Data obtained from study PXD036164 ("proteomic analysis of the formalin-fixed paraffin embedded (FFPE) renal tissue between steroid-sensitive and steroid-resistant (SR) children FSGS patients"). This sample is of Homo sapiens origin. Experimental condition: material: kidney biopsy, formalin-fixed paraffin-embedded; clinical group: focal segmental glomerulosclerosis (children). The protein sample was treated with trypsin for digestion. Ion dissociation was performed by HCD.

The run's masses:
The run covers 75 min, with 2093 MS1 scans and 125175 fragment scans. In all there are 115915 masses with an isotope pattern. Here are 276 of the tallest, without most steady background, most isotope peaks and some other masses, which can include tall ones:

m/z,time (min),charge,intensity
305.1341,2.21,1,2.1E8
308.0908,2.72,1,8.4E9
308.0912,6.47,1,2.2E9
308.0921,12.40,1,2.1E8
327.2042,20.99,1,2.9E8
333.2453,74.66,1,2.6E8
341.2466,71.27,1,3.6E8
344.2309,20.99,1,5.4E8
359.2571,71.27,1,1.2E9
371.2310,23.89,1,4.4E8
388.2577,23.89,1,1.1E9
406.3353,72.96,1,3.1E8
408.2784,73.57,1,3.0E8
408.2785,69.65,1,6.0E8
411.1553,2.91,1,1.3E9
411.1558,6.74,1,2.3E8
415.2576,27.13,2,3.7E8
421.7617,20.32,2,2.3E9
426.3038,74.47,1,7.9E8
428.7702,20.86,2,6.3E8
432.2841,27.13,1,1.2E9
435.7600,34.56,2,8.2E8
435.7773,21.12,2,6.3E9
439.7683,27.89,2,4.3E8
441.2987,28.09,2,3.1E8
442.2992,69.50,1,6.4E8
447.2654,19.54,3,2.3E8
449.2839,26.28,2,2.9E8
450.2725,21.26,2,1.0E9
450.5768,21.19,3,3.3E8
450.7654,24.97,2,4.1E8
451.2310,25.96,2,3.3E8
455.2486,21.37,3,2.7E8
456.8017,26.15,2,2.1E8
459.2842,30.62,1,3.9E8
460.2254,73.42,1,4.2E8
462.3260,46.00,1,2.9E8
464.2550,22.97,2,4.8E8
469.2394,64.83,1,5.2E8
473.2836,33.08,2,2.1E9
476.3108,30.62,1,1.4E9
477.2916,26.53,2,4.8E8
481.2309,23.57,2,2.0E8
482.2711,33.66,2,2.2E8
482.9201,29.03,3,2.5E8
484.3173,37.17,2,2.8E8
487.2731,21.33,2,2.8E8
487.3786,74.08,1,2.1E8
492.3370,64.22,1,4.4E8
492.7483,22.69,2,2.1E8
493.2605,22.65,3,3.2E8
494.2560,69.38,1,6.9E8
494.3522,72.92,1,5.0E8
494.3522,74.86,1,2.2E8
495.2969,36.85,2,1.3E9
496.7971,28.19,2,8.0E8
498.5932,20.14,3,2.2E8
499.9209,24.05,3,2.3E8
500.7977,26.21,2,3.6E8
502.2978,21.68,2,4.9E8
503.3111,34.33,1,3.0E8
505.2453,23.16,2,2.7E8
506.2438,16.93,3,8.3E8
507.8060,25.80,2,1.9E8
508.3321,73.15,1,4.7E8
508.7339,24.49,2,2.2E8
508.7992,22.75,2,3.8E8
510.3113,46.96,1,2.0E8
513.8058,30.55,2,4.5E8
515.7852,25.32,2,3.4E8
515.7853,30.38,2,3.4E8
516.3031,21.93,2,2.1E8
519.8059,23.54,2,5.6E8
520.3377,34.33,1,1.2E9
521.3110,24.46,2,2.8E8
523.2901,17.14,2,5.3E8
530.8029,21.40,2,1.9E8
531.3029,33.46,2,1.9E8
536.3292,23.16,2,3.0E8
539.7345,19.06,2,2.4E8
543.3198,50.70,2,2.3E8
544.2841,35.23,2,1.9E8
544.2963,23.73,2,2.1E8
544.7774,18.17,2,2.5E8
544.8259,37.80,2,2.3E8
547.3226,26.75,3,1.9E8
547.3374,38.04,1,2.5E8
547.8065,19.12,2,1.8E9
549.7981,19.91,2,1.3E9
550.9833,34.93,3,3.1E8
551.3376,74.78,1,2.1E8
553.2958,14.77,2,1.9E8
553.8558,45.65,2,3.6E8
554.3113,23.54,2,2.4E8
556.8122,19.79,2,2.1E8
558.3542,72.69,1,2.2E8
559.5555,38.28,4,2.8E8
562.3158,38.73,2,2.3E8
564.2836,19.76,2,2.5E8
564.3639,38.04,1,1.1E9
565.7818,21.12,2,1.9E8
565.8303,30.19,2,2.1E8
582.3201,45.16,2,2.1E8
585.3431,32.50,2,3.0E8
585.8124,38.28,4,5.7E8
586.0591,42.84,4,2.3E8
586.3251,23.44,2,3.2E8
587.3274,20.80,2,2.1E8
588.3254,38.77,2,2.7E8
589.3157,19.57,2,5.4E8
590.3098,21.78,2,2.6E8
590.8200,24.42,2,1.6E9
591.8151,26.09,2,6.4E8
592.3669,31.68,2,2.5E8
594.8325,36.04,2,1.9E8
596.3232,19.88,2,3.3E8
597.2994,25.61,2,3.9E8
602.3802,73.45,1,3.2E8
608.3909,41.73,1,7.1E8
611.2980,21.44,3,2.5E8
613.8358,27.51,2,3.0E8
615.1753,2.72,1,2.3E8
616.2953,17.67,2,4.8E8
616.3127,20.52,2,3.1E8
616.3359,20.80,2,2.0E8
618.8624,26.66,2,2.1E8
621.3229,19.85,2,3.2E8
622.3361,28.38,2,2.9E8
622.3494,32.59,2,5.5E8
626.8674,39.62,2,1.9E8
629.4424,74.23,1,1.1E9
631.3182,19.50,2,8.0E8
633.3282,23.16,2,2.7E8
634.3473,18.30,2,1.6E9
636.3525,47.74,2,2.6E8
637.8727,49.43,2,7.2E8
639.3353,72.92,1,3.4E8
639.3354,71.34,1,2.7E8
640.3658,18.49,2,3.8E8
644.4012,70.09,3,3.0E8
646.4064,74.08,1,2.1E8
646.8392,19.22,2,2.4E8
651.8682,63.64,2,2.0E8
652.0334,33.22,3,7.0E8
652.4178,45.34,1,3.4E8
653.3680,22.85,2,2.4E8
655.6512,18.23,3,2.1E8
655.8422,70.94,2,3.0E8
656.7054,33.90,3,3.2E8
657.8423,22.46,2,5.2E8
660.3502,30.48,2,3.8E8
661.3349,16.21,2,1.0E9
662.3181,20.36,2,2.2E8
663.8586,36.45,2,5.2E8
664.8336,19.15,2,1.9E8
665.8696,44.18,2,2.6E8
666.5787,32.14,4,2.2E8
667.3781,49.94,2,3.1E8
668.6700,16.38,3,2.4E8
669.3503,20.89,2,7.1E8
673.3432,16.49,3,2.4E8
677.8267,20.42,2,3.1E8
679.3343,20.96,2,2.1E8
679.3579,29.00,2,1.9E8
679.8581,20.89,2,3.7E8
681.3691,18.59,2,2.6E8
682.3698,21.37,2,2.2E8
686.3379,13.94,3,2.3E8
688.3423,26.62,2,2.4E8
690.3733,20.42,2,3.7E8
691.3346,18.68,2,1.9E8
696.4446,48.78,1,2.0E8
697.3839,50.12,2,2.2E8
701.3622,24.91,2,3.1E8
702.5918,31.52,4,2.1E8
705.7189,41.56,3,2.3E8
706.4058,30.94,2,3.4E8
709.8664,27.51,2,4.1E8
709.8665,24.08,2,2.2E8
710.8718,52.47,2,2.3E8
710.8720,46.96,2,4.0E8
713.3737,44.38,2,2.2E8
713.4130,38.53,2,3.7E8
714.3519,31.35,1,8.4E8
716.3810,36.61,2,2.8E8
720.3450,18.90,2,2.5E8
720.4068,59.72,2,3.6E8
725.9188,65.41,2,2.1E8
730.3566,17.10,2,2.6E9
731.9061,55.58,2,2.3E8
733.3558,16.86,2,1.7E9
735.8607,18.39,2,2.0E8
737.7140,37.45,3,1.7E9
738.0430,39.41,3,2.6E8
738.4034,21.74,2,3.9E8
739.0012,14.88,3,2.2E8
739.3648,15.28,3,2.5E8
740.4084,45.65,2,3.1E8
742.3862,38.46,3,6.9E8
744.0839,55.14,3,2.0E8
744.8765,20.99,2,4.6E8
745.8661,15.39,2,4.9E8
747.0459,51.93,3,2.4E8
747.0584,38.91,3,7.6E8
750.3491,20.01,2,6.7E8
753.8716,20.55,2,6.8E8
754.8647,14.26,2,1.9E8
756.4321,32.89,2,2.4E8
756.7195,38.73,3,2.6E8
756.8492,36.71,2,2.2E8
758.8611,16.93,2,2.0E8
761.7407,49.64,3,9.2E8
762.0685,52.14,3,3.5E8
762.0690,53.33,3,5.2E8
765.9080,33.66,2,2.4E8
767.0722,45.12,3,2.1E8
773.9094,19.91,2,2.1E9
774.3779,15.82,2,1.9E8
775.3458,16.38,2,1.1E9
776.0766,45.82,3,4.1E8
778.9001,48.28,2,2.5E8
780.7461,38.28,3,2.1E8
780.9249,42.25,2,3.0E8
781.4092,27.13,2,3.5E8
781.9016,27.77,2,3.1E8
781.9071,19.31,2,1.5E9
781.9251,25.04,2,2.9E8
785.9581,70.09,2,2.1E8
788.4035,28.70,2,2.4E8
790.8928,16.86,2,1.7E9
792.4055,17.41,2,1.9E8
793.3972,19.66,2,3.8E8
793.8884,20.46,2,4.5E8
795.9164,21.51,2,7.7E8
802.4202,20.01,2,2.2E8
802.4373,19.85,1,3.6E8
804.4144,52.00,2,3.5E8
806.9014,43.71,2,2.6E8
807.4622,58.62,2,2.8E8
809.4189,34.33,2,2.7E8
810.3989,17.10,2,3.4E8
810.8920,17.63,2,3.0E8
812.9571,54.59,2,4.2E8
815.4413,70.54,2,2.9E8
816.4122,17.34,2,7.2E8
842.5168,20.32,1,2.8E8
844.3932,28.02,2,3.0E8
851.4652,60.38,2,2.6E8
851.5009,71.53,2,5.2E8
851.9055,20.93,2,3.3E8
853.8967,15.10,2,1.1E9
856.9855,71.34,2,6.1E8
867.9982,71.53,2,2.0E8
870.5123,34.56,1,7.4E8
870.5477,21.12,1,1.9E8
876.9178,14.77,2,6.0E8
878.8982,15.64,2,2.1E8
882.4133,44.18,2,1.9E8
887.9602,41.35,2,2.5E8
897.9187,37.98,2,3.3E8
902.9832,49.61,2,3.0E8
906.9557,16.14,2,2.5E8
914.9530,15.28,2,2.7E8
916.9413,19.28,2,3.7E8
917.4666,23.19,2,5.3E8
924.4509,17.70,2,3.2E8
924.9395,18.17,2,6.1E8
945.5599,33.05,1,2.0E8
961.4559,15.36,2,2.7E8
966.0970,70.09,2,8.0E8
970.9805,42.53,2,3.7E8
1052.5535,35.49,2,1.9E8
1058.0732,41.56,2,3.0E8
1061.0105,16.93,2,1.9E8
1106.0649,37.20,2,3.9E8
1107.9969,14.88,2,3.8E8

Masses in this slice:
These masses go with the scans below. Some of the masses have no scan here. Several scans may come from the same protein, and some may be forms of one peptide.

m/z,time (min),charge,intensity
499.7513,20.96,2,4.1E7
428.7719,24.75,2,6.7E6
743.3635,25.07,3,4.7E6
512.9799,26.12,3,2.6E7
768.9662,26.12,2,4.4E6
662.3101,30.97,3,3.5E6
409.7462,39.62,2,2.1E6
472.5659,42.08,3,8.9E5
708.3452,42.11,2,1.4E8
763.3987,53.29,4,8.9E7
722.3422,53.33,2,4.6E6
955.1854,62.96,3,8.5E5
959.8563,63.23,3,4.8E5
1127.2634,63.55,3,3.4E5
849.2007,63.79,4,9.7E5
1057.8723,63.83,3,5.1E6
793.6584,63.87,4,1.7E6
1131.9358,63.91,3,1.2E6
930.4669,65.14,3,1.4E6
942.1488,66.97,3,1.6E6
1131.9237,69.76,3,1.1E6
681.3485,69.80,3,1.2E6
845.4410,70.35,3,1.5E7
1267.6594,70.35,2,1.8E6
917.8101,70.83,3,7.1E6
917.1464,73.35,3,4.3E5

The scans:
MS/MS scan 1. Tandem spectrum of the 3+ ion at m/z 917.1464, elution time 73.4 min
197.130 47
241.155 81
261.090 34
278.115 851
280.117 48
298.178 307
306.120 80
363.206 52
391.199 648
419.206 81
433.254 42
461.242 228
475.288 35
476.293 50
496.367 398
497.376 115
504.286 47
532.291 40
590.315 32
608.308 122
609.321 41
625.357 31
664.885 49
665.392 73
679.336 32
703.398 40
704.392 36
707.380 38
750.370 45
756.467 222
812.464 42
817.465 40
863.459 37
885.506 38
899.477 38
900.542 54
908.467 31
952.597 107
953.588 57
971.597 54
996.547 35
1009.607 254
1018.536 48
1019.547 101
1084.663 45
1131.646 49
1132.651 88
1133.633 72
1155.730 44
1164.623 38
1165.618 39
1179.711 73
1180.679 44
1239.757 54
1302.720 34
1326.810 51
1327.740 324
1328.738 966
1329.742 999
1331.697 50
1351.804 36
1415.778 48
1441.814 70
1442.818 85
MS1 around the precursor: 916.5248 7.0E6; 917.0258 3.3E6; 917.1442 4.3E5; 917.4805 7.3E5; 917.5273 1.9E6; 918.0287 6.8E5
Best match: [Formyl]-IVGYFVSGC[Carbamidomethyl]DPSIM[Oxidation]GIGPVPAISGALK [35%]
Source protein: 3-ketoacyl-CoA thiolase, mitochondrial (ACAA2, P42765), if the peptide is right
Explained peaks: b2 at 241.155 | b3 at 298.178 | b4 at 461.242 | y5 at 475.288 | b5 at 608.308 | b6 at 707.380 | y8 at 756.467 | y17^2+ at 812.464 | y10 at 952.597 | y11 at 1009.607 | y13 at 1179.711

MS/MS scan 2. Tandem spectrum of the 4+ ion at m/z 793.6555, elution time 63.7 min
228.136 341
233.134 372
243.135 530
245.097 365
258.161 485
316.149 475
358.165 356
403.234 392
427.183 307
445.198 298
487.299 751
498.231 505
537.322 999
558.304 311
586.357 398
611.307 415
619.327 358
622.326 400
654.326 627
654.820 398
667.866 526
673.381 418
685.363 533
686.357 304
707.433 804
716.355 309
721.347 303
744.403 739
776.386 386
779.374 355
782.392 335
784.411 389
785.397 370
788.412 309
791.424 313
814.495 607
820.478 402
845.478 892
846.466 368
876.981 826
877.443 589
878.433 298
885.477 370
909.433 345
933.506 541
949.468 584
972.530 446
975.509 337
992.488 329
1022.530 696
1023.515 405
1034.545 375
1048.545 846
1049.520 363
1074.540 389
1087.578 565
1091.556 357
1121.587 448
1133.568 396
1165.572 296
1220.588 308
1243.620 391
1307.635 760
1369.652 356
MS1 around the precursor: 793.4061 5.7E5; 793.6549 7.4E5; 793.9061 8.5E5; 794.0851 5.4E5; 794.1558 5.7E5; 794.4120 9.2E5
Best match: LEDSLWVSLTDQHVQLPM[Oxidation]AM[Oxidation]TAENLAVK [60%]
Source protein: 3-ketoacyl-CoA thiolase, mitochondrial (ACAA2, P42765), if the peptide is right
Explained peaks: b2 at 243.135 | b3 at 358.165 | b4-H2O at 427.183 | b4 at 445.198 | y12-CH4SO^2+ at 622.326 | y12^2+ at 654.326 | y6 at 673.381 | y8 at 845.478 | y20^2+ at 1121.587 | y12 at 1307.635 | b12-H2O at 1369.652

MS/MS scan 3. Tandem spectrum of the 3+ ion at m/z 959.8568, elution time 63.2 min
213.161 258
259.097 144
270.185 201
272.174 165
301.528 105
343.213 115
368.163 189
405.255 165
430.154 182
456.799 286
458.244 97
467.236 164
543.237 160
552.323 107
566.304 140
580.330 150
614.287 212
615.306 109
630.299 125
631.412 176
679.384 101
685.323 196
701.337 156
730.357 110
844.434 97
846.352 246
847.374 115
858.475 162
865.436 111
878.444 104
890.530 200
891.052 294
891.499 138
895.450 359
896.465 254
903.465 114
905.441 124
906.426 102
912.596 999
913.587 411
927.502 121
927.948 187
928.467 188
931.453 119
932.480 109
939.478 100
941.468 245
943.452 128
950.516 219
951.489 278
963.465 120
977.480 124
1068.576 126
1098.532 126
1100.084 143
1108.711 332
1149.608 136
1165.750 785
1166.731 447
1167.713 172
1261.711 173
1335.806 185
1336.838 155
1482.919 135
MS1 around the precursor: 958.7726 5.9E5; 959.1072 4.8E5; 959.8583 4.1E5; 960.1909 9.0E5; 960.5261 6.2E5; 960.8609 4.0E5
Best match: IVGYFVSGC[Carbamidomethyl]DPSIM[Oxidation]GIGPVPAISGALK[Dimethyl]K [30%]
Source protein: 3-ketoacyl-CoA thiolase, mitochondrial (ACAA2, P42765), if the peptide is right
Explained peaks: b2 at 213.161 | b3 at 270.185 | int GYF at 368.163 | y9^2+ at 456.799 | y6 at 631.412 | b6 at 679.384 | y18^2+ at 890.530 | y9 at 912.596 | y22^2+ at 1100.084 | y11 at 1108.711 | y23^2+ at 1149.608 | y12 at 1165.750

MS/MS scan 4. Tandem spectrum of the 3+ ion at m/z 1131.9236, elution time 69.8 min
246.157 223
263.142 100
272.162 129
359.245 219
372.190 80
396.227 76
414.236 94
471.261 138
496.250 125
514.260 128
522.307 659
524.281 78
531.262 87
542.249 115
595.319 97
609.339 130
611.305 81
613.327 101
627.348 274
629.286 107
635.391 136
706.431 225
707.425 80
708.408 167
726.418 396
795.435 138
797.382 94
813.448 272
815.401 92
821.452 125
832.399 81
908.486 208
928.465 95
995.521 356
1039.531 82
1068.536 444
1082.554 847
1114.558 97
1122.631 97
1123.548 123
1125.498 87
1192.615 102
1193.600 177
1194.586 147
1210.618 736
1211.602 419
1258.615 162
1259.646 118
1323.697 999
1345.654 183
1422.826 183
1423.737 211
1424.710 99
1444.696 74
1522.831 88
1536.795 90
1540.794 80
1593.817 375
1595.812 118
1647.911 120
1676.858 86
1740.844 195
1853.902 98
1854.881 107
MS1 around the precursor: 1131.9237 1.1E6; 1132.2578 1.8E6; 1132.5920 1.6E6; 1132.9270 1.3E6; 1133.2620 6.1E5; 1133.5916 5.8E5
Best match: AALSAGK[Formyl]VSPETVDSVIM[Oxidation]GNVLQSSSDAIYLAR [90%]
Source protein: 3-ketoacyl-CoA thiolase, mitochondrial (ACAA2, P42765)
Explained peaks: y2 at 246.157 | int ALS at 272.162 | y3 at 359.245 | int SAGK[Formyl] at 372.190 | b5-H2O at 396.227 | b5 at 414.236 | b6 at 471.261 | y4 at 522.307 | int PETVD at 542.249 | b7-H2O at 609.339 | b7 at 627.348 | y5 at 635.391 | y6 at 706.431 | b8-H2O at 708.408 | b8 at 726.418 | b9-H2O at 795.435 | b9 at 813.448 | y7 at 821.452 | y8 at 908.486 | y9 at 995.521 | b11 at 1039.531 | y10 at 1082.554 | y11-H2O at 1192.615 | y11-NH3 at 1193.600 | y11 at 1210.618 | y12 at 1323.697 | b15-NH3 at 1424.710 | y14 at 1536.795 | b16 at 1540.794 | y15 at 1593.817 | y16-CH4SO at 1676.858 | y16 at 1740.844

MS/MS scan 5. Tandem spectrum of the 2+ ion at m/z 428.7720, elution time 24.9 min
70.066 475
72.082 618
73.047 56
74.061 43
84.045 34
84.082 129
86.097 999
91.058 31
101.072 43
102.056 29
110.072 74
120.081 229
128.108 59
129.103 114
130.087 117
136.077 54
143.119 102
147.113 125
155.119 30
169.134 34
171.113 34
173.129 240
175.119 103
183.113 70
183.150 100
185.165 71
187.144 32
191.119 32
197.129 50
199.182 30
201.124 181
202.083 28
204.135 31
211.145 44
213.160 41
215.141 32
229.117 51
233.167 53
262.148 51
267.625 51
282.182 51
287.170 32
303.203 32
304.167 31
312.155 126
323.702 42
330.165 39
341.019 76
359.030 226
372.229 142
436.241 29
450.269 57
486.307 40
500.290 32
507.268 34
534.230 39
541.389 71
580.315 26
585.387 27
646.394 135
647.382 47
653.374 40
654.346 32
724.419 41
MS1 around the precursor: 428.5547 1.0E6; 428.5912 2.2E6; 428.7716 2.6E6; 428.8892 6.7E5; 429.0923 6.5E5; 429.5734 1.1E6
Best match: LPPVFK[Formyl]K [65%]
Source protein: 3-ketoacyl-CoA thiolase, mitochondrial (ACAA2, P42765), if the peptide is right
Explained peaks: imm. P at 70.066 | imm. V at 72.082 | imm. K-NH3 at 84.082 | imm. L/I at 86.097 | imm. F at 120.081 | y1-H2O at 129.103 | y1-NH3 at 130.087 | y1 at 147.113 | int PV-CO at 169.134 | a2 at 183.150 | int PV at 197.129 | b2 at 211.145 | y2 at 303.203 | int FK[Formyl] at 304.167 | y5^2+ at 323.702 | y6^2+ at 372.229 | y3 at 450.269 | int PVFK[Formyl] at 500.290 | y5 at 646.394

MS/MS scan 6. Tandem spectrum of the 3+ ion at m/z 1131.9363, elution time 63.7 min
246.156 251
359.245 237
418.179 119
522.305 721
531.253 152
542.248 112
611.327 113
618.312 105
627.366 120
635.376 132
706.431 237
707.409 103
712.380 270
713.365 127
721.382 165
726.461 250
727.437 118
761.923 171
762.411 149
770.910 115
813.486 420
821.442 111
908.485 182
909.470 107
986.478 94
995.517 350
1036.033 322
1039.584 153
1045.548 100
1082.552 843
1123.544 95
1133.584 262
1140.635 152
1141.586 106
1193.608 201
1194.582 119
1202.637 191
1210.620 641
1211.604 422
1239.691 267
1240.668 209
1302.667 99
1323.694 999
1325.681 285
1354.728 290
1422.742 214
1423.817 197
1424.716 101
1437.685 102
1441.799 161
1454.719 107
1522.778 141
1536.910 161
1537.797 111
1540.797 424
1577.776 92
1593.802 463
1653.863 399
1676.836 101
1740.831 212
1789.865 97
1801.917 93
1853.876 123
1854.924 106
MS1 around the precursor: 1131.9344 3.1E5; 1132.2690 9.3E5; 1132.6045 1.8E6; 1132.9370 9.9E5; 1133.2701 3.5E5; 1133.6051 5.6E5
The same precursor as scan 4, but 6 min earlier. A modification may sit on another residue here, which would move the fragments between the two sites. The peaks in common include that scan's y7, y8, y9, y10, y11, y12, y15 and y16.
Best match: AALSAGK[Dimethyl]VSPETVDSVIM[Oxidation]GNVLQSSSDAIYLAR [80%]
Source protein: 3-ketoacyl-CoA thiolase, mitochondrial (ACAA2, P42765), if the peptide is right
Explained peaks: y2 at 246.156 | y3 at 359.245 | int M[Oxidation]GNV at 418.179 | y4 at 522.305 | int PETVD at 542.248 | y5 at 635.376 | y6 at 706.431 | b15-H2O^2+ at 712.380 | b15^2+ at 721.382 | b8 at 726.461 | b16-H2O^2+ at 761.923 | b16-NH3^2+ at 762.411 | b16^2+ at 770.910 | b9 at 813.486 | y7 at 821.442 | y8 at 908.485 | y9 at 995.517 | b21^2+ at 1036.033 | b11 at 1039.584 | y10 at 1082.552 | b12 at 1140.635 | y11 at 1210.620 | b13 at 1239.691 | y12 at 1323.694 | y25-H2O^2+ at 1325.681 | b14 at 1354.728 | y13 at 1422.742 | b15-NH3 at 1424.716 | b16 at 1540.797 | y15 at 1593.802 | y16 at 1740.831

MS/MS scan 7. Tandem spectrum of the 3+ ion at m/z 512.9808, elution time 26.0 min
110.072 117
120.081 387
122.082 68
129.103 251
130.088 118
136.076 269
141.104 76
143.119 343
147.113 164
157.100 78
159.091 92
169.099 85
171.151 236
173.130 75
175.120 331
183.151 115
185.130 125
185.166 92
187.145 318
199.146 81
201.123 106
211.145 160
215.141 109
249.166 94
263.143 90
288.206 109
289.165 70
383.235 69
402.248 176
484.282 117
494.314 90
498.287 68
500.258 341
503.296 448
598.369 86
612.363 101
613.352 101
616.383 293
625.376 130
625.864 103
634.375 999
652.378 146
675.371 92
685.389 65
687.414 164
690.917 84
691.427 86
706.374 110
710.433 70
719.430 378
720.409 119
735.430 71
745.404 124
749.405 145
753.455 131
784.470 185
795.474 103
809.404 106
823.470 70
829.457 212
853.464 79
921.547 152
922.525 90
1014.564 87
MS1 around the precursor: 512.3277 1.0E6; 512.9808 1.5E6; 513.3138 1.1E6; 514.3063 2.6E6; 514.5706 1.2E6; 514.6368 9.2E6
Best match: VGIPK[Dimethyl]ETPALTINR [85%]
Source protein: 3-ketoacyl-CoA thiolase, mitochondrial (ACAA2, P42765)
Explained peaks: a2 at 129.103 | int PA-CO at 141.104 | b2 at 157.100 | int PA at 169.099 | y1 at 175.120 | int IP-CO at 183.151 | int AL at 185.130 | int LT-CO at 187.145 | int IP at 211.145 | int LT at 215.141 | y2 at 289.165 | y3 at 402.248 | int PK[Dimethyl]ET at 484.282 | y4 at 503.296 | y5-H2O at 598.369 | y5 at 616.383 | y11-H2O^2+ at 625.376 | y11-NH3^2+ at 625.864 | y11^2+ at 634.375 | y6 at 687.414 | y12^2+ at 690.917 | y13-H2O^2+ at 710.433 | y13^2+ at 719.430 | b7 at 753.455 | y7 at 784.470 | b9 at 921.547 | y9 at 1014.564

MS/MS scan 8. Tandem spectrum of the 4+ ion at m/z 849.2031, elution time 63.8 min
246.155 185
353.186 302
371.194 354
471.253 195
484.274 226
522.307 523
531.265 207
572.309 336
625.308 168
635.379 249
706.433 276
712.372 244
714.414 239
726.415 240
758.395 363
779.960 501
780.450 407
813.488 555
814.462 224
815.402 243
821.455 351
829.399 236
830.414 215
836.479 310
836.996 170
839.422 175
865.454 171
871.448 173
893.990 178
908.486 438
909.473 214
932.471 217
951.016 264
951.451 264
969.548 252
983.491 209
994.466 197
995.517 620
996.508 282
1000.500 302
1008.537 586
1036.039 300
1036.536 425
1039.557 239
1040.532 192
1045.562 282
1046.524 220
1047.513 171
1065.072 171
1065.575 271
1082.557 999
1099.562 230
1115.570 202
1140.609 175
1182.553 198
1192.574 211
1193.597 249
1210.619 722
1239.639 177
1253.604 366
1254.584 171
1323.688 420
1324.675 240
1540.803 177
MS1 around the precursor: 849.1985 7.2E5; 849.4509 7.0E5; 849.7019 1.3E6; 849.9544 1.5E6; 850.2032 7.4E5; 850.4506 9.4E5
Best match: AALSAGK[Dimethyl]VSPETVDSVIM[Oxidation]GNVLQSSSDAIYLAR [35%]
Source protein: 3-ketoacyl-CoA thiolase, mitochondrial (ACAA2, P42765), if the peptide is right
Explained peaks: y2 at 246.155 | b6 at 471.253 | y4 at 522.307 | y5 at 635.379 | y6 at 706.433 | b15-H2O^2+ at 712.372 | b9 at 813.488 | y7 at 821.455 | y8 at 908.486 | y9 at 995.517 | b21^2+ at 1036.039 | b21^2+ 13C at 1036.536 | y10 at 1082.557 | b12 at 1140.609 | y11-H2O at 1192.574 | y11-NH3 at 1193.597 | y11 at 1210.619 | y12 at 1323.688 | b16 at 1540.803

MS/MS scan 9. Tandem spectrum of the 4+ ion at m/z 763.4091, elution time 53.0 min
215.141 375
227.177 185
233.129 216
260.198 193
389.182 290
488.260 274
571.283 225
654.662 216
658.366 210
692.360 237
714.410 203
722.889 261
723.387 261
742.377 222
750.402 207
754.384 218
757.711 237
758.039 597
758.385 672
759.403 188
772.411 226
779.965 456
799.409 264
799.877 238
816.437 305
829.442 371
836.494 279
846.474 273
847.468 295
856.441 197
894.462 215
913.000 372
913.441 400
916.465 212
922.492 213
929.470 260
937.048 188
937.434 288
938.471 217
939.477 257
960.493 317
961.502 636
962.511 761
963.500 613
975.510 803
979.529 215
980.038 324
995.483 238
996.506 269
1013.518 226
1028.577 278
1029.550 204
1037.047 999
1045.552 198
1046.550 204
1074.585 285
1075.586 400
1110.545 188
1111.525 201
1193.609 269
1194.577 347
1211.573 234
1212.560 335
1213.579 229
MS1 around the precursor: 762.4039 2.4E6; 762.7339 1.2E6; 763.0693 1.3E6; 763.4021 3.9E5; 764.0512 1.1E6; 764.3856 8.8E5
Best match: not identified

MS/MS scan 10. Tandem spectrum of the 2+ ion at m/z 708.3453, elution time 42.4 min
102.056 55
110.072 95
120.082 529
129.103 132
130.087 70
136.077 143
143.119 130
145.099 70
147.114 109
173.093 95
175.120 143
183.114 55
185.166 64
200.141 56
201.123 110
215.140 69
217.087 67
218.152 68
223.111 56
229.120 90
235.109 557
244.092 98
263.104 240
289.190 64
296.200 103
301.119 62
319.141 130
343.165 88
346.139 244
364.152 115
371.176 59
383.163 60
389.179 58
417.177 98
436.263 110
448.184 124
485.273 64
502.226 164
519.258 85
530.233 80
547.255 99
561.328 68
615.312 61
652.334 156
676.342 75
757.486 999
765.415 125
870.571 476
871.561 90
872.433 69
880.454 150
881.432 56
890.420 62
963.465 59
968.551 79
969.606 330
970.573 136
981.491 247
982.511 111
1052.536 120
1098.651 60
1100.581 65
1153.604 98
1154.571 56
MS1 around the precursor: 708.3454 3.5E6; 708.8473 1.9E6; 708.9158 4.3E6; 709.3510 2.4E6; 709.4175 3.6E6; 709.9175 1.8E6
Best match: DFTATDLSEFAAK [99%]
Source protein: 3-ketoacyl-CoA thiolase, mitochondrial (ACAA2, P42765)
Explained peaks: imm. E at 102.056 | imm. F at 120.082 | y1-H2O at 129.103 | y1-NH3 at 130.087 | y1 at 147.114 | y2-H2O at 200.141 | y2-NH3 at 201.123 | y2 at 218.152 | a2 at 235.109 | b2 at 263.104 | y3 at 289.190 | b3-H2O at 346.139 | b3 at 364.152 | b4-H2O at 417.177 | y4 at 436.263 | y6 at 652.334 | y7 at 765.415 | y8 at 880.454 | y9 at 981.491 | y10 at 1052.536

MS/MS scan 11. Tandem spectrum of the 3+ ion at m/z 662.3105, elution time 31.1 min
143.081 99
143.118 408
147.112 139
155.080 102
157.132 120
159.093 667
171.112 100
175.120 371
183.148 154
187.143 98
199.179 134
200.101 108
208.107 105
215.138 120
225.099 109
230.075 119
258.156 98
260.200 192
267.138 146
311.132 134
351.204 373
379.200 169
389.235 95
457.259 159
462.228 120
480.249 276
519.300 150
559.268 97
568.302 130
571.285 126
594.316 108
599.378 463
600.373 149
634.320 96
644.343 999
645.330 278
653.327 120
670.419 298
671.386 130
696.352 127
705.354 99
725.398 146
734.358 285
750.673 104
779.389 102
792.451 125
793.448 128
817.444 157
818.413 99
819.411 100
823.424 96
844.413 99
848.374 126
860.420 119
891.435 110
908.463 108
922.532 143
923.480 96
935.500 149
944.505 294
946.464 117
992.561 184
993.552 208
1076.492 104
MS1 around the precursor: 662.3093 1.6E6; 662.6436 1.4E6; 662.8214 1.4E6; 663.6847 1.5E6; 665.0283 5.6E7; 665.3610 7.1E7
Best match: AANDAGYFNDEM[Oxidation]APIE[Methyl]VK [20%]; alternatively AANDAGYFNDEM[Oxidation]APIEVK[Methyl] [15%]
Positional isomers that this scan does not fully resolve.
Source protein: 3-ketoacyl-CoA thiolase, mitochondrial (ACAA2, P42765), if the peptide is right
Explained peaks for the first candidate: b2 at 143.081 | y1 at 147.112 | y3 at 389.235 | y5 at 599.378 | y6 at 670.419 | y12-H2O^2+ at 734.358 | y7 at 817.444

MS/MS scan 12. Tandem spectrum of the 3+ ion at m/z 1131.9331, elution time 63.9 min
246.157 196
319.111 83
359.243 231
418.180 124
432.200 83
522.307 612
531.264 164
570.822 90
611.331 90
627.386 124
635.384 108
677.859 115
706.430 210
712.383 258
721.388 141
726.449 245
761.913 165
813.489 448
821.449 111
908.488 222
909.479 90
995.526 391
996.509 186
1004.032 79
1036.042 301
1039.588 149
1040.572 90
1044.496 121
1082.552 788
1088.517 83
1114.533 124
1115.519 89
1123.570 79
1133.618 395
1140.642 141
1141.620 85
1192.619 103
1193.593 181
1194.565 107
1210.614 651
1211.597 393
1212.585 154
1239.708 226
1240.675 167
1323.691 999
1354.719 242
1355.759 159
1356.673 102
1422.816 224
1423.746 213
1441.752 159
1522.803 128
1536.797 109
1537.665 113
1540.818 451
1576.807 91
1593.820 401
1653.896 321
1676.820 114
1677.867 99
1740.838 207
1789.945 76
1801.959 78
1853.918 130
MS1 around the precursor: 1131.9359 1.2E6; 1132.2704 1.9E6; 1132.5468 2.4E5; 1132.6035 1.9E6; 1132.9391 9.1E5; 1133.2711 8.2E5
The same precursor as scan 4, but 6 min earlier. A modification may sit on another residue here, which would move the fragments between the two sites. Shared peaks include scan 4's y8, y9, y10, y11, y12, y14, y15 and y16.
Best match: AALSAGK[Dimethyl]VSPETVDSVIM[Oxidation]GNVLQSSSDAIYLAR [80%]
Source protein: 3-ketoacyl-CoA thiolase, mitochondrial (ACAA2, P42765), if the peptide is right
Explained peaks: y2 at 246.157 | int M[Oxidation]GN at 319.111 | y3 at 359.243 | int M[Oxidation]GNV at 418.180 | y4 at 522.307 | b12^2+ at 570.822 | b7 at 627.386 | y5 at 635.384 | b14^2+ at 677.859 | y6 at 706.430 | b15-H2O^2+ at 712.383 | b15^2+ at 721.388 | b8 at 726.449 | b16-H2O^2+ at 761.913 | b9 at 813.489 | y7 at 821.449 | y8 at 908.488 | y9 at 995.526 | b21^2+ at 1036.042 | b11 at 1039.588 | y10 at 1082.552 | b12 at 1140.642 | y11-H2O at 1192.619 | y11-NH3 at 1193.593 | y11 at 1210.614 | b13 at 1239.708 | y12 at 1323.691 | b14 at 1354.719 | b15-H2O at 1423.746 | b15 at 1441.752 | b16-H2O at 1522.803 | y14 at 1536.797 | b16 at 1540.818 | y15-NH3 at 1576.807 | y15 at 1593.820 | b17 at 1653.896 | y16 at 1740.838 | y17-CH4SO at 1789.945 | y17 at 1853.918

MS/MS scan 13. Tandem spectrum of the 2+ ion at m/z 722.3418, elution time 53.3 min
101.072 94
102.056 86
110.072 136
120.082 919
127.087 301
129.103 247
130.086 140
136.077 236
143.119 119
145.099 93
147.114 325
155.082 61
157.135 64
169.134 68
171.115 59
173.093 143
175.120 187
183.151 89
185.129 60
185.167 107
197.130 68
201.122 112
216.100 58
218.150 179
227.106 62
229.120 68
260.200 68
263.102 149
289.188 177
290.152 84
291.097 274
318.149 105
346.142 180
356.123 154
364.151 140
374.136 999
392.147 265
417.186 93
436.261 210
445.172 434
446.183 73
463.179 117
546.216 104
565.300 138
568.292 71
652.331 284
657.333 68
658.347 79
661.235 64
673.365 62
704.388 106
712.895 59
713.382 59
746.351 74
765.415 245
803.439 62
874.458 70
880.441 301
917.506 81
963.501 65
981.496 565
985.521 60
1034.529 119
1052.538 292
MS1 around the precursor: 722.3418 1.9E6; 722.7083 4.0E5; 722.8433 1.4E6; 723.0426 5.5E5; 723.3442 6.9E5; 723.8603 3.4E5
Relative to scan 10, this peptide measures about 27.99 Da heavier. Recurring here: scan 10's y2, y3, y4, y6, y7, y8, y9 and y10. Moved by the same mass: scan 10's b2 to 291.097, b3 to 392.147.
Best match: [Formyl]-DFTATDLSEFAAK [90%]
Source protein: 3-ketoacyl-CoA thiolase, mitochondrial (ACAA2, P42765)
Explained peaks: imm. E at 102.056 | imm. F at 120.082 | y1-H2O at 129.103 | y1-NH3 at 130.086 | int TA-CO at 145.099 | y1 at 147.114 | int TA-H2O at 155.082 | int TA at 173.093 | y2-NH3 at 201.122 | y2 at 218.150 | int DL at 229.120 | a2 at 263.102 | y3 at 289.188 | int FAA at 290.152 | b2 at 291.097 | a3 at 364.151 | b3-H2O at 374.136 | b3 at 392.147 | y4 at 436.261 | b4-H2O at 445.172 | b4 at 463.179 | b5-H2O at 546.216 | y5 at 565.300 | y11-H2O^2+ at 568.292 | y6 at 652.331 | y7 at 765.415 | y8 at 880.441 | y9 at 981.496 | y10-H2O at 1034.529 | y10 at 1052.538

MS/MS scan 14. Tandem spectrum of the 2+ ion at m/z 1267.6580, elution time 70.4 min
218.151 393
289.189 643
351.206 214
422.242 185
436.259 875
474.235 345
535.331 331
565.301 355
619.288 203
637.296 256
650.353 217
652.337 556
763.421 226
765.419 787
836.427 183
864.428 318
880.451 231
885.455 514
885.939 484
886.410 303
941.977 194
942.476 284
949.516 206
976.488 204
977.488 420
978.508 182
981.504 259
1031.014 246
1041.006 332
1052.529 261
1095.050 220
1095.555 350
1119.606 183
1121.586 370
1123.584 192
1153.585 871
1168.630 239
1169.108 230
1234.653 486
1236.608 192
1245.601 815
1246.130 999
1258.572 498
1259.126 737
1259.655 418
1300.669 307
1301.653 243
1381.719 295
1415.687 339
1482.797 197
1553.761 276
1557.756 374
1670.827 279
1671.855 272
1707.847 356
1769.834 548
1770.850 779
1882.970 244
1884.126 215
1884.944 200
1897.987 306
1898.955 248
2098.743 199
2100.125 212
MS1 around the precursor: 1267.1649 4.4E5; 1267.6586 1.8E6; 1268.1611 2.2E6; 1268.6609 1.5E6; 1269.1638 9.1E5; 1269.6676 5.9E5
Against scan 10, this peptide measures about 1118.63 Da heavier. Shared peaks include that scan's y2, y3, y4, y6, y7, y8, y9 and y10. Shifted by that mass: scan 10's b2 to 1381.719 (b13 here), b3 to 1482.797 (b14 here).
Best match: TPFGAYGGLLK[Methyl]DFTATDLSEFAAK [85%]
Source protein: 3-ketoacyl-CoA thiolase, mitochondrial (ACAA2, P42765)
Explained peaks: y2 at 218.151 | y3 at 289.189 | y4 at 436.259 | b5 at 474.235 | y5 at 565.301 | b6-H2O at 619.288 | b6 at 637.296 | y6 at 652.337 | y7 at 765.419 | b9 at 864.428 | y8 at 880.451 | b17^2+ at 885.455 | b18^2+ at 941.977 | b18^2+ 13C at 942.476 | y18^2+ at 949.516 | b19-H2O^2+ at 976.488 | y9 at 981.504 | y19^2+ at 1031.014 | b20-H2O^2+ at 1041.006 | y10 at 1052.529 | y21^2+ at 1095.050 | y21^2+ 13C at 1095.555 | b11 at 1119.606 | y11 at 1153.585 | b12 at 1234.653 | parent-NH3^2+ at 1259.126 | y12 at 1300.669 | b13 at 1381.719 | y13 at 1415.687 | b14 at 1482.797 | y14 at 1557.756 | b18 at 1882.970 | y18 at 1897.987

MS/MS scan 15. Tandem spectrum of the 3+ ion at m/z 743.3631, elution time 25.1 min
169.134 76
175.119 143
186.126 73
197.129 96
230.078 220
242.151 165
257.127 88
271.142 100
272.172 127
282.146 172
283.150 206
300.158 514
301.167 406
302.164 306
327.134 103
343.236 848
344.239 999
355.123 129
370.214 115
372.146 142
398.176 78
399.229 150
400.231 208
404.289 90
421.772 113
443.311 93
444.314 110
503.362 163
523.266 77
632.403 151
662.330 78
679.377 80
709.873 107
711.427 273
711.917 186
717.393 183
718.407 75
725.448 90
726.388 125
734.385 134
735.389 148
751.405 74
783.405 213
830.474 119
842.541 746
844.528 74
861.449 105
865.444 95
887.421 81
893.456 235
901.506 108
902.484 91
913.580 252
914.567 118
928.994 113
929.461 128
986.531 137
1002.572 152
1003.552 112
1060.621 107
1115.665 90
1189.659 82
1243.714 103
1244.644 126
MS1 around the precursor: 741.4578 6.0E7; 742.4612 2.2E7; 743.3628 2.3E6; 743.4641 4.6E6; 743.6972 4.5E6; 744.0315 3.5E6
Best match: AANDAGYFNDEM[Oxidation]APIEVK[Dimethyl]TK [80%]; alternatively AANDAGYFNDEM[Oxidation]APIEVKTK[Dimethyl] [5%]
Positional isomers that this scan does not fully resolve.
Source protein: 3-ketoacyl-CoA thiolase, mitochondrial (ACAA2, P42765)
Explained peaks for the first candidate: b3 at 257.127 | b4-NH3 at 355.123 | y3 at 404.289 | y7^2+ at 421.772 | y4 at 503.362 | y5 at 632.403 | y12^2+ at 709.873 | y13-CH4SO^2+ at 751.405 | y13^2+ at 783.405 | y7 at 842.541 | y15-CH4SO^2+ at 861.449 | y15^2+ at 893.456 | y8 at 913.580 | y9 at 1060.621 | y10 at 1189.659

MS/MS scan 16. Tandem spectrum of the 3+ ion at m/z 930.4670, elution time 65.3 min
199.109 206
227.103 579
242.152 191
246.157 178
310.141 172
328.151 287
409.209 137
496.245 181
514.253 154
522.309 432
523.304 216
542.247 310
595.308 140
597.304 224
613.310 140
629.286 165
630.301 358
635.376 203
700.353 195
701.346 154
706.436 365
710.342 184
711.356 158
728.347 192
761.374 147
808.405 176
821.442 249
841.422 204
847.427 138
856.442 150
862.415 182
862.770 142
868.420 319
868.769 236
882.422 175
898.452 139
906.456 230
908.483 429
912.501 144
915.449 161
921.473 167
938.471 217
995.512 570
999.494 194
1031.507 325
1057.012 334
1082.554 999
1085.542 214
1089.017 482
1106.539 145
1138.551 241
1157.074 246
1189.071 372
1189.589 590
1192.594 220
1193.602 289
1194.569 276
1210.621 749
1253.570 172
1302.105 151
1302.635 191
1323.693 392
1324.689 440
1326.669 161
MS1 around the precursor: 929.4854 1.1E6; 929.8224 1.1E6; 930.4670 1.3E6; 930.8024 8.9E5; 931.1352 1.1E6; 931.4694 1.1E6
Best match: no peptide assigned

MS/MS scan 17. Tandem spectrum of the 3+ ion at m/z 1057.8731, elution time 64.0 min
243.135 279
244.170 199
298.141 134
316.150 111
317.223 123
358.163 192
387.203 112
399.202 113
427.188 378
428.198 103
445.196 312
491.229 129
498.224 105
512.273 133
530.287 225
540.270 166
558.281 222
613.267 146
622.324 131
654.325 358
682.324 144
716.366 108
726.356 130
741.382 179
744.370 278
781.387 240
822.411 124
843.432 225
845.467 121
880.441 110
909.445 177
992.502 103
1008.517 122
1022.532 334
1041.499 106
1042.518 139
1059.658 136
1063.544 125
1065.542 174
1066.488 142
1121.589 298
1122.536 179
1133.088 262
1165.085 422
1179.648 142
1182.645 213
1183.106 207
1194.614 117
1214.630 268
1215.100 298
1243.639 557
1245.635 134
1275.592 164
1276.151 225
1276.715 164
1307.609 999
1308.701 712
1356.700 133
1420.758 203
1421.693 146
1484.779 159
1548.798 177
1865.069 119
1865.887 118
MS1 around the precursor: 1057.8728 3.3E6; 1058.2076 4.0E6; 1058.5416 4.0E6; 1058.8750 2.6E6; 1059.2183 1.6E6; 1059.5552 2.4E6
Best match: LEDSLWVSLTDQHVQLPM[Oxidation]AM[Oxidation]TAENLAVK [90%]
Source protein: 3-ketoacyl-CoA thiolase, mitochondrial (ACAA2, P42765)
Explained peaks: b2 at 243.135 | int DSL-H2O at 298.141 | int DSL at 316.150 | y3 at 317.223 | b3 at 358.163 | int SLW at 387.203 | b4-H2O at 427.188 | b4 at 445.196 | a5 at 530.287 | b5-H2O at 540.270 | b5 at 558.281 | y12-CH4SO^2+ at 622.324 | y12^2+ at 654.325 | a6 at 716.366 | b6-H2O at 726.356 | b6 at 744.370 | b7 at 843.432 | y8 at 845.467 | y9 at 992.502 | y10 at 1063.544 | y20^2+ at 1121.589 | y21-CH4SO^2+ at 1133.088 | y21^2+ at 1165.085 | y22^2+ at 1214.630 | y12-CH4SO at 1243.639 | y12 at 1307.609 | y14-CH4SO at 1484.779 | y14 at 1548.798

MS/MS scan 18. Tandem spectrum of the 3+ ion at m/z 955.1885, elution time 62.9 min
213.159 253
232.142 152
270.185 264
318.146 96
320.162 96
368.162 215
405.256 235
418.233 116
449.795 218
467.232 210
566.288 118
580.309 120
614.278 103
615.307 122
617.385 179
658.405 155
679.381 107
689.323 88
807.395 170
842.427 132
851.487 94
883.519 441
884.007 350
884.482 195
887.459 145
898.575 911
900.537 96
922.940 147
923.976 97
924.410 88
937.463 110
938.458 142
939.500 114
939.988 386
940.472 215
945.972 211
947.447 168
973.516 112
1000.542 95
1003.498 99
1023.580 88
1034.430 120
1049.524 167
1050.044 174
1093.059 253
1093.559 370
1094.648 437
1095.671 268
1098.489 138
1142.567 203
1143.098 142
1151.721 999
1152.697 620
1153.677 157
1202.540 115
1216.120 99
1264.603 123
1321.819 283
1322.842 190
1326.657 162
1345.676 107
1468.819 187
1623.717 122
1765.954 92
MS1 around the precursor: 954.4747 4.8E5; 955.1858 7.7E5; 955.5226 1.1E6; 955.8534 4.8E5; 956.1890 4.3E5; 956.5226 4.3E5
Best match: IVGYFVSGC[Carbamidomethyl]DPSIM[Oxidation]GIGPVPAISGALK[Methyl]K [30%]
Source protein: 3-ketoacyl-CoA thiolase, mitochondrial (ACAA2, P42765), if the peptide is right
Explained peaks: b2 at 213.159 | b3 at 270.185 | int IM[Oxidation]G at 318.146 | int VGY at 320.162 | int GYF at 368.162 | y9^2+ at 449.795 | int VGYF at 467.232 | b5 at 580.309 | b6 at 679.381 | y18^2+ at 883.519 | y9 at 898.575 | y22^2+ at 1093.059 | y22^2+ 13C at 1093.559 | b10 at 1098.489 | y12 at 1151.721 | y24^2+ at 1216.120 | y14 at 1321.819

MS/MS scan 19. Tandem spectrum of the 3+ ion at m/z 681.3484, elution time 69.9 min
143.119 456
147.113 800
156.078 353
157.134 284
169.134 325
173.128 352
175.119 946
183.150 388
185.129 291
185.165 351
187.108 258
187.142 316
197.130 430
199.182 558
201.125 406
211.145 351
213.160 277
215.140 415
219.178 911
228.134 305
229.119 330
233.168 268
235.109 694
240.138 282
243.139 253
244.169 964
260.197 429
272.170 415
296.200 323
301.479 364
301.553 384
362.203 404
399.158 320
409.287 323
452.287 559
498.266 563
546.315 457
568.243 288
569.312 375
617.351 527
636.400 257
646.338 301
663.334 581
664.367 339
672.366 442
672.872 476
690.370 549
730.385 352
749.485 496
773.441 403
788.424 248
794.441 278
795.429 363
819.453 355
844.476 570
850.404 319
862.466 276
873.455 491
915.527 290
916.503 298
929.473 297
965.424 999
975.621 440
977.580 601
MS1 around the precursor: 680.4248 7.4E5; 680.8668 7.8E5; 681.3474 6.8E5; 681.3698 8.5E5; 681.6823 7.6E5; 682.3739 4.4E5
Best match: DFTATDLSEFAAK[Formyl]AALSAGK [40%]
Source protein: 3-ketoacyl-CoA thiolase, mitochondrial (ACAA2, P42765), if the peptide is right
Explained peaks: y1 at 147.113 | y2-NH3 at 187.108 | a2 at 235.109 | y4 at 362.203 | y6 at 546.315 | y7 at 617.351 | y8 at 773.441 | y9 at 844.476 | y10 at 915.527

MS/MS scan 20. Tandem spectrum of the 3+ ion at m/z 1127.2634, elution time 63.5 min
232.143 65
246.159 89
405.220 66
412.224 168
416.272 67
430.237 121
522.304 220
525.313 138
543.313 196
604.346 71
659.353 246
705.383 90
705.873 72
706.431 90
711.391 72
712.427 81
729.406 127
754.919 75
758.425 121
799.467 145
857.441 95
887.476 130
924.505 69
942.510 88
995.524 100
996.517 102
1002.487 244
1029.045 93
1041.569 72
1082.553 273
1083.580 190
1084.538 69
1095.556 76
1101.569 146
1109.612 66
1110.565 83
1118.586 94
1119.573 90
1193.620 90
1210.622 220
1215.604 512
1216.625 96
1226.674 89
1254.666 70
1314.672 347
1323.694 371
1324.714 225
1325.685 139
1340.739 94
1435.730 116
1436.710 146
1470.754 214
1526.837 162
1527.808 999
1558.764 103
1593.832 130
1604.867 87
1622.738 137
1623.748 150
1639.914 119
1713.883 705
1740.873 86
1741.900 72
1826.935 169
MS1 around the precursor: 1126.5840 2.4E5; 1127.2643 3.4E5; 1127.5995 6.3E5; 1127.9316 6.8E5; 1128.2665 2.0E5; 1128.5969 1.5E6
Best match: AALSAGK[Methyl]VSPETVDSVIM[Oxidation]GNVLQSSSDAIYLAR [35%]
Source protein: 3-ketoacyl-CoA thiolase, mitochondrial (ACAA2, P42765), if the peptide is right
Explained peaks: y2 at 246.159 | y4 at 522.304 | b13-H2O^2+ at 604.346 | b15-H2O^2+ at 705.383 | b15-NH3^2+ at 705.873 | y6 at 706.431 | b8 at 712.427 | b16-H2O^2+ at 754.919 | b9 at 799.467 | y9 at 995.524 | b21^2+ at 1029.045 | y10 at 1082.553 | b12-NH3 at 1109.612 | y21-H2O^2+ at 1118.586 | y11 at 1210.622 | y12 at 1323.694 | y25-H2O^2+ at 1325.685 | b14 at 1340.739 | b16 at 1526.837 | y15 at 1593.832 | b17 at 1639.914 | y16 at 1740.873 | b19-NH3 at 1826.935

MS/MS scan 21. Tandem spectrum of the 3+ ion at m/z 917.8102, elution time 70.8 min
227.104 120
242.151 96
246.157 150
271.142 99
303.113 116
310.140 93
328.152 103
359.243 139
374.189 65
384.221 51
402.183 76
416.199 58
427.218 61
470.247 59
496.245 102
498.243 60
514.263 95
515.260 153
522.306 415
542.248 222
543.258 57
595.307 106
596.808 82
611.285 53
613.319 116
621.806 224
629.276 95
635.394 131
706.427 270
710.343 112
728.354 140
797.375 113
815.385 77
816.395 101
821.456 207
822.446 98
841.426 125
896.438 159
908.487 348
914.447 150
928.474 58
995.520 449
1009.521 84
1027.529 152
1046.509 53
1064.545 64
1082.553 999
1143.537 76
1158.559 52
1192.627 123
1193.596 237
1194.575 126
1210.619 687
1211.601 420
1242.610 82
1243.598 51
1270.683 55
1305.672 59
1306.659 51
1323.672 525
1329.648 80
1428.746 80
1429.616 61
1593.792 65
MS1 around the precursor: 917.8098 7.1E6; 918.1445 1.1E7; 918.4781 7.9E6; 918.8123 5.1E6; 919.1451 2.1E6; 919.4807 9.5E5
Compared with scan 4, this peptide measures about 642.34 Da lighter. Recurring here: that scan's y6, y7, y8, y9, y10, y11, y12 and y15.
Best match: VSPETVDSVIMGNVLQSSSDAIYLAR [99%]
Source protein: 3-ketoacyl-CoA thiolase, mitochondrial (ACAA2, P42765)
Explained peaks: int PE at 227.104 | int LQ at 242.151 | y2 at 246.157 | int GNV at 271.142 | int MGN at 303.113 | int PET-H2O at 310.140 | int PET at 328.152 | y3 at 359.243 | int MGNV at 402.183 | int IMGN at 416.199 | int PETV at 427.218 | b5-H2O at 496.245 | b5 at 514.263 | y4 at 522.306 | int PETVD at 542.248 | b6-H2O at 595.307 | y11-H2O^2+ at 596.808 | b6 at 613.319 | y5 at 635.394 | y6 at 706.427 | b7-H2O at 710.343 | b7 at 728.354 | b8-H2O at 797.375 | b8 at 815.385 | y7 at 821.456 | b9-H2O at 896.438 | y8 at 908.487 | b9 at 914.447 | y9 at 995.520 | b10-H2O at 1009.521 | b10 at 1027.529 | y10-H2O at 1064.545 | y10 at 1082.553 | b11 at 1158.559 | y11-NH3 at 1193.596 | y11 at 1210.619 | y12-H2O at 1305.672 | y12-NH3 at 1306.659 | y12 at 1323.672 | b13 at 1329.648 | y15 at 1593.792

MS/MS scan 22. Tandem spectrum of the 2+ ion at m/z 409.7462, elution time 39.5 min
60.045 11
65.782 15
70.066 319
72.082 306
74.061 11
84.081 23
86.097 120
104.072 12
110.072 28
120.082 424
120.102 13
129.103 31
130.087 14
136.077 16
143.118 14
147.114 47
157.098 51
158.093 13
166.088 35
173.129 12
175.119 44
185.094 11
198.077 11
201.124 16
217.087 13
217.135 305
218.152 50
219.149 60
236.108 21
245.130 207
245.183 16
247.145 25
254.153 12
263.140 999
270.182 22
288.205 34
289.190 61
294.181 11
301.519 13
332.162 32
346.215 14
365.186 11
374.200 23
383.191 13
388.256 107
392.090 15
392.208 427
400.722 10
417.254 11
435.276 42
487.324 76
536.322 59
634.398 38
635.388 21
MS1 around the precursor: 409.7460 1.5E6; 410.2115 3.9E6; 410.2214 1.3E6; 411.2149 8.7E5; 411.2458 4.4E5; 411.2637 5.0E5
Best match: [Formyl]-GVFVVAAK [75%]
Source protein: 3-ketoacyl-CoA thiolase, mitochondrial (ACAA2, P42765), if the peptide is right
Explained peaks: imm. V at 72.082 | imm. K-NH3 at 84.081 | imm. F at 120.082 | y1-H2O at 129.103 | y1-NH3 at 130.087 | y1 at 147.114 | a2 at 157.098 | b2 at 185.094 | y2-NH3 at 201.124 | y2 at 218.152 | int VVA at 270.182 | y3 at 289.190 | b3 at 332.162 | int VFV at 346.215 | y4 at 388.256 | int FVVA at 417.254 | y5 at 487.324 | y6 at 634.398

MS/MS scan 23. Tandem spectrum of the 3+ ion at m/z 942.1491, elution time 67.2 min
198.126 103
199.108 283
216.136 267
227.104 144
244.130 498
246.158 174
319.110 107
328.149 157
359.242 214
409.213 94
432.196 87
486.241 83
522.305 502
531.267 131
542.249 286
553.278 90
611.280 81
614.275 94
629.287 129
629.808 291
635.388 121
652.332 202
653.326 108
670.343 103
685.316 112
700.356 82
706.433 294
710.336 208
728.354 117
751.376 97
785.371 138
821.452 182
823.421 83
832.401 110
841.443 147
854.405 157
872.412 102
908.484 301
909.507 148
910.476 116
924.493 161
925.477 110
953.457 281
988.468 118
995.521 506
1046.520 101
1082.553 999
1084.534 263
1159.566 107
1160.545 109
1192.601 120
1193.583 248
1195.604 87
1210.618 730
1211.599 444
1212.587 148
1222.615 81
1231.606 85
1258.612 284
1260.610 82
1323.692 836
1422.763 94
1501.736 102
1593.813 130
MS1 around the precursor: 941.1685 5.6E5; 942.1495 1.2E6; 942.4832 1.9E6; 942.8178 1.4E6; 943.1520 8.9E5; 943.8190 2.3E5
Against scan 21, the neutral mass is about 73.02 Da heavier. Recurring here: that scan's y6, y7, y8, y9, y10, y11, y12 and y15.
Best match: [Carbamidomethyl]-VSPETVDSVIM[Oxidation]GNVLQSSSDAIYLAR [55%]
Source protein: 3-ketoacyl-CoA thiolase, mitochondrial (ACAA2, P42765), if the peptide is right
Explained peaks: int PE-CO at 199.108 | a2 at 216.136 | int PE at 227.104 | b2 at 244.130 | y2 at 246.158 | int M[Oxidation]GN at 319.110 | int PET at 328.149 | y3 at 359.242 | int IM[Oxidation]GN at 432.196 | y4 at 522.305 | int PETVD at 542.249 | y5 at 635.388 | b6-H2O at 652.332 | b6 at 670.343 | y6 at 706.433 | b7 at 785.371 | y7 at 821.452 | b8-H2O at 854.405 | b8 at 872.412 | y8 at 908.484 | b9-H2O at 953.457 | y9 at 995.521 | y10 at 1082.553 | b10 at 1084.534 | y11-H2O at 1192.601 | y11-NH3 at 1193.583 | y11 at 1210.618 | b11 at 1231.606 | y12 at 1323.692 | y13 at 1422.763 | b14 at 1501.736 | y15 at 1593.813

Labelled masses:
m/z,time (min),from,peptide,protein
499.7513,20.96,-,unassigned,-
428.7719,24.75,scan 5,LPPVFK[Formyl]K (uncertain),"ACAA2, if the peptide is right"
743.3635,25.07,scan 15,AANDAGYFNDEM[Oxidation]APIEVK[Dimethyl]TK (site uncertain),ACAA2
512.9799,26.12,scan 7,VGIPK[Dimethyl]ETPALTINR,ACAA2
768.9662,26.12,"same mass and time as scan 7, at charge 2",VGIPK[Dimethyl]ETPALTINR,ACAA2
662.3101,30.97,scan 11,AANDAGYFNDEM[Oxidation]APIE[Methyl]VK (only a guess),"ACAA2, if the peptide is right"
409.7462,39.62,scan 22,[Formyl]-GVFVVAAK (uncertain),"ACAA2, if the peptide is right"
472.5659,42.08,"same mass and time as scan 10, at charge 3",DFTATDLSEFAAK,ACAA2
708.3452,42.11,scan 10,DFTATDLSEFAAK,ACAA2
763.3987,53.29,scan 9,unassigned,-
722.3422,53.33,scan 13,[Formyl]-DFTATDLSEFAAK,ACAA2
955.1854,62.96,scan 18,IVGYFVSGC[Carbamidomethyl]DPSIM[Oxidation]GIGPVPAISGALK[Methyl]K (only a guess),"ACAA2, if the peptide is right"
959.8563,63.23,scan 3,IVGYFVSGC[Carbamidomethyl]DPSIM[Oxidation]GIGPVPAISGALK[Dimethyl]K (only a guess),"ACAA2, if the peptide is right"
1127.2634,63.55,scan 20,AALSAGK[Methyl]VSPETVDSVIM[Oxidation]GNVLQSSSDAIYLAR (only a guess),"ACAA2, if the peptide is right"
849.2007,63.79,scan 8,AALSAGK[Dimethyl]VSPETVDSVIM[Oxidation]GNVLQSSSDAIYLAR (only a guess),"ACAA2, if the peptide is right"
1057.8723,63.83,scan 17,LEDSLWVSLTDQHVQLPM[Oxidation]AM[Oxidation]TAENLAVK,ACAA2
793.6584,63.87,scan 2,LEDSLWVSLTDQHVQLPM[Oxidation]AM[Oxidation]TAENLAVK (uncertain),"ACAA2, if the peptide is right"
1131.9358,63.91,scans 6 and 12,AALSAGK[Dimethyl]VSPETVDSVIM[Oxidation]GNVLQSSSDAIYLAR (uncertain),"ACAA2, if the peptide is right"
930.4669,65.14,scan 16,unassigned,-
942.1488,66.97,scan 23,[Carbamidomethyl]-VSPETVDSVIM[Oxidation]GNVLQSSSDAIYLAR (uncertain),"ACAA2, if the peptide is right"
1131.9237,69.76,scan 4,AALSAGK[Formyl]VSPETVDSVIM[Oxidation]GNVLQSSSDAIYLAR,ACAA2
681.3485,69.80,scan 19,DFTATDLSEFAAK[Formyl]AALSAGK (only a guess),"ACAA2, if the peptide is right"
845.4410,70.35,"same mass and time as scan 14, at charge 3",TPFGAYGGLLK[Methyl]DFTATDLSEFAAK,ACAA2
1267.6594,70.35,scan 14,TPFGAYGGLLK[Methyl]DFTATDLSEFAAK,ACAA2
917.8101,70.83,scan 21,VSPETVDSVIMGNVLQSSSDAIYLAR,ACAA2
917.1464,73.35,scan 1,[Formyl]-IVGYFVSGC[Carbamidomethyl]DPSIM[Oxidation]GIGPVPAISGALK (only a guess),"ACAA2, if the peptide is right"

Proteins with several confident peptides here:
- Scans 4, 7, 10, 13, 14, 15, 17 and 21: 7 peptides of 3-ketoacyl-CoA thiolase, mitochondrial (ACAA2, P42765). These scans cover residues 15-71, 77-90, 144-171 and 192-211 of its 397 residues. Scans 1, 2, 3, 5, 6, 8, 11, 12, 18, 19, 20, 22 and 23 may belong here too.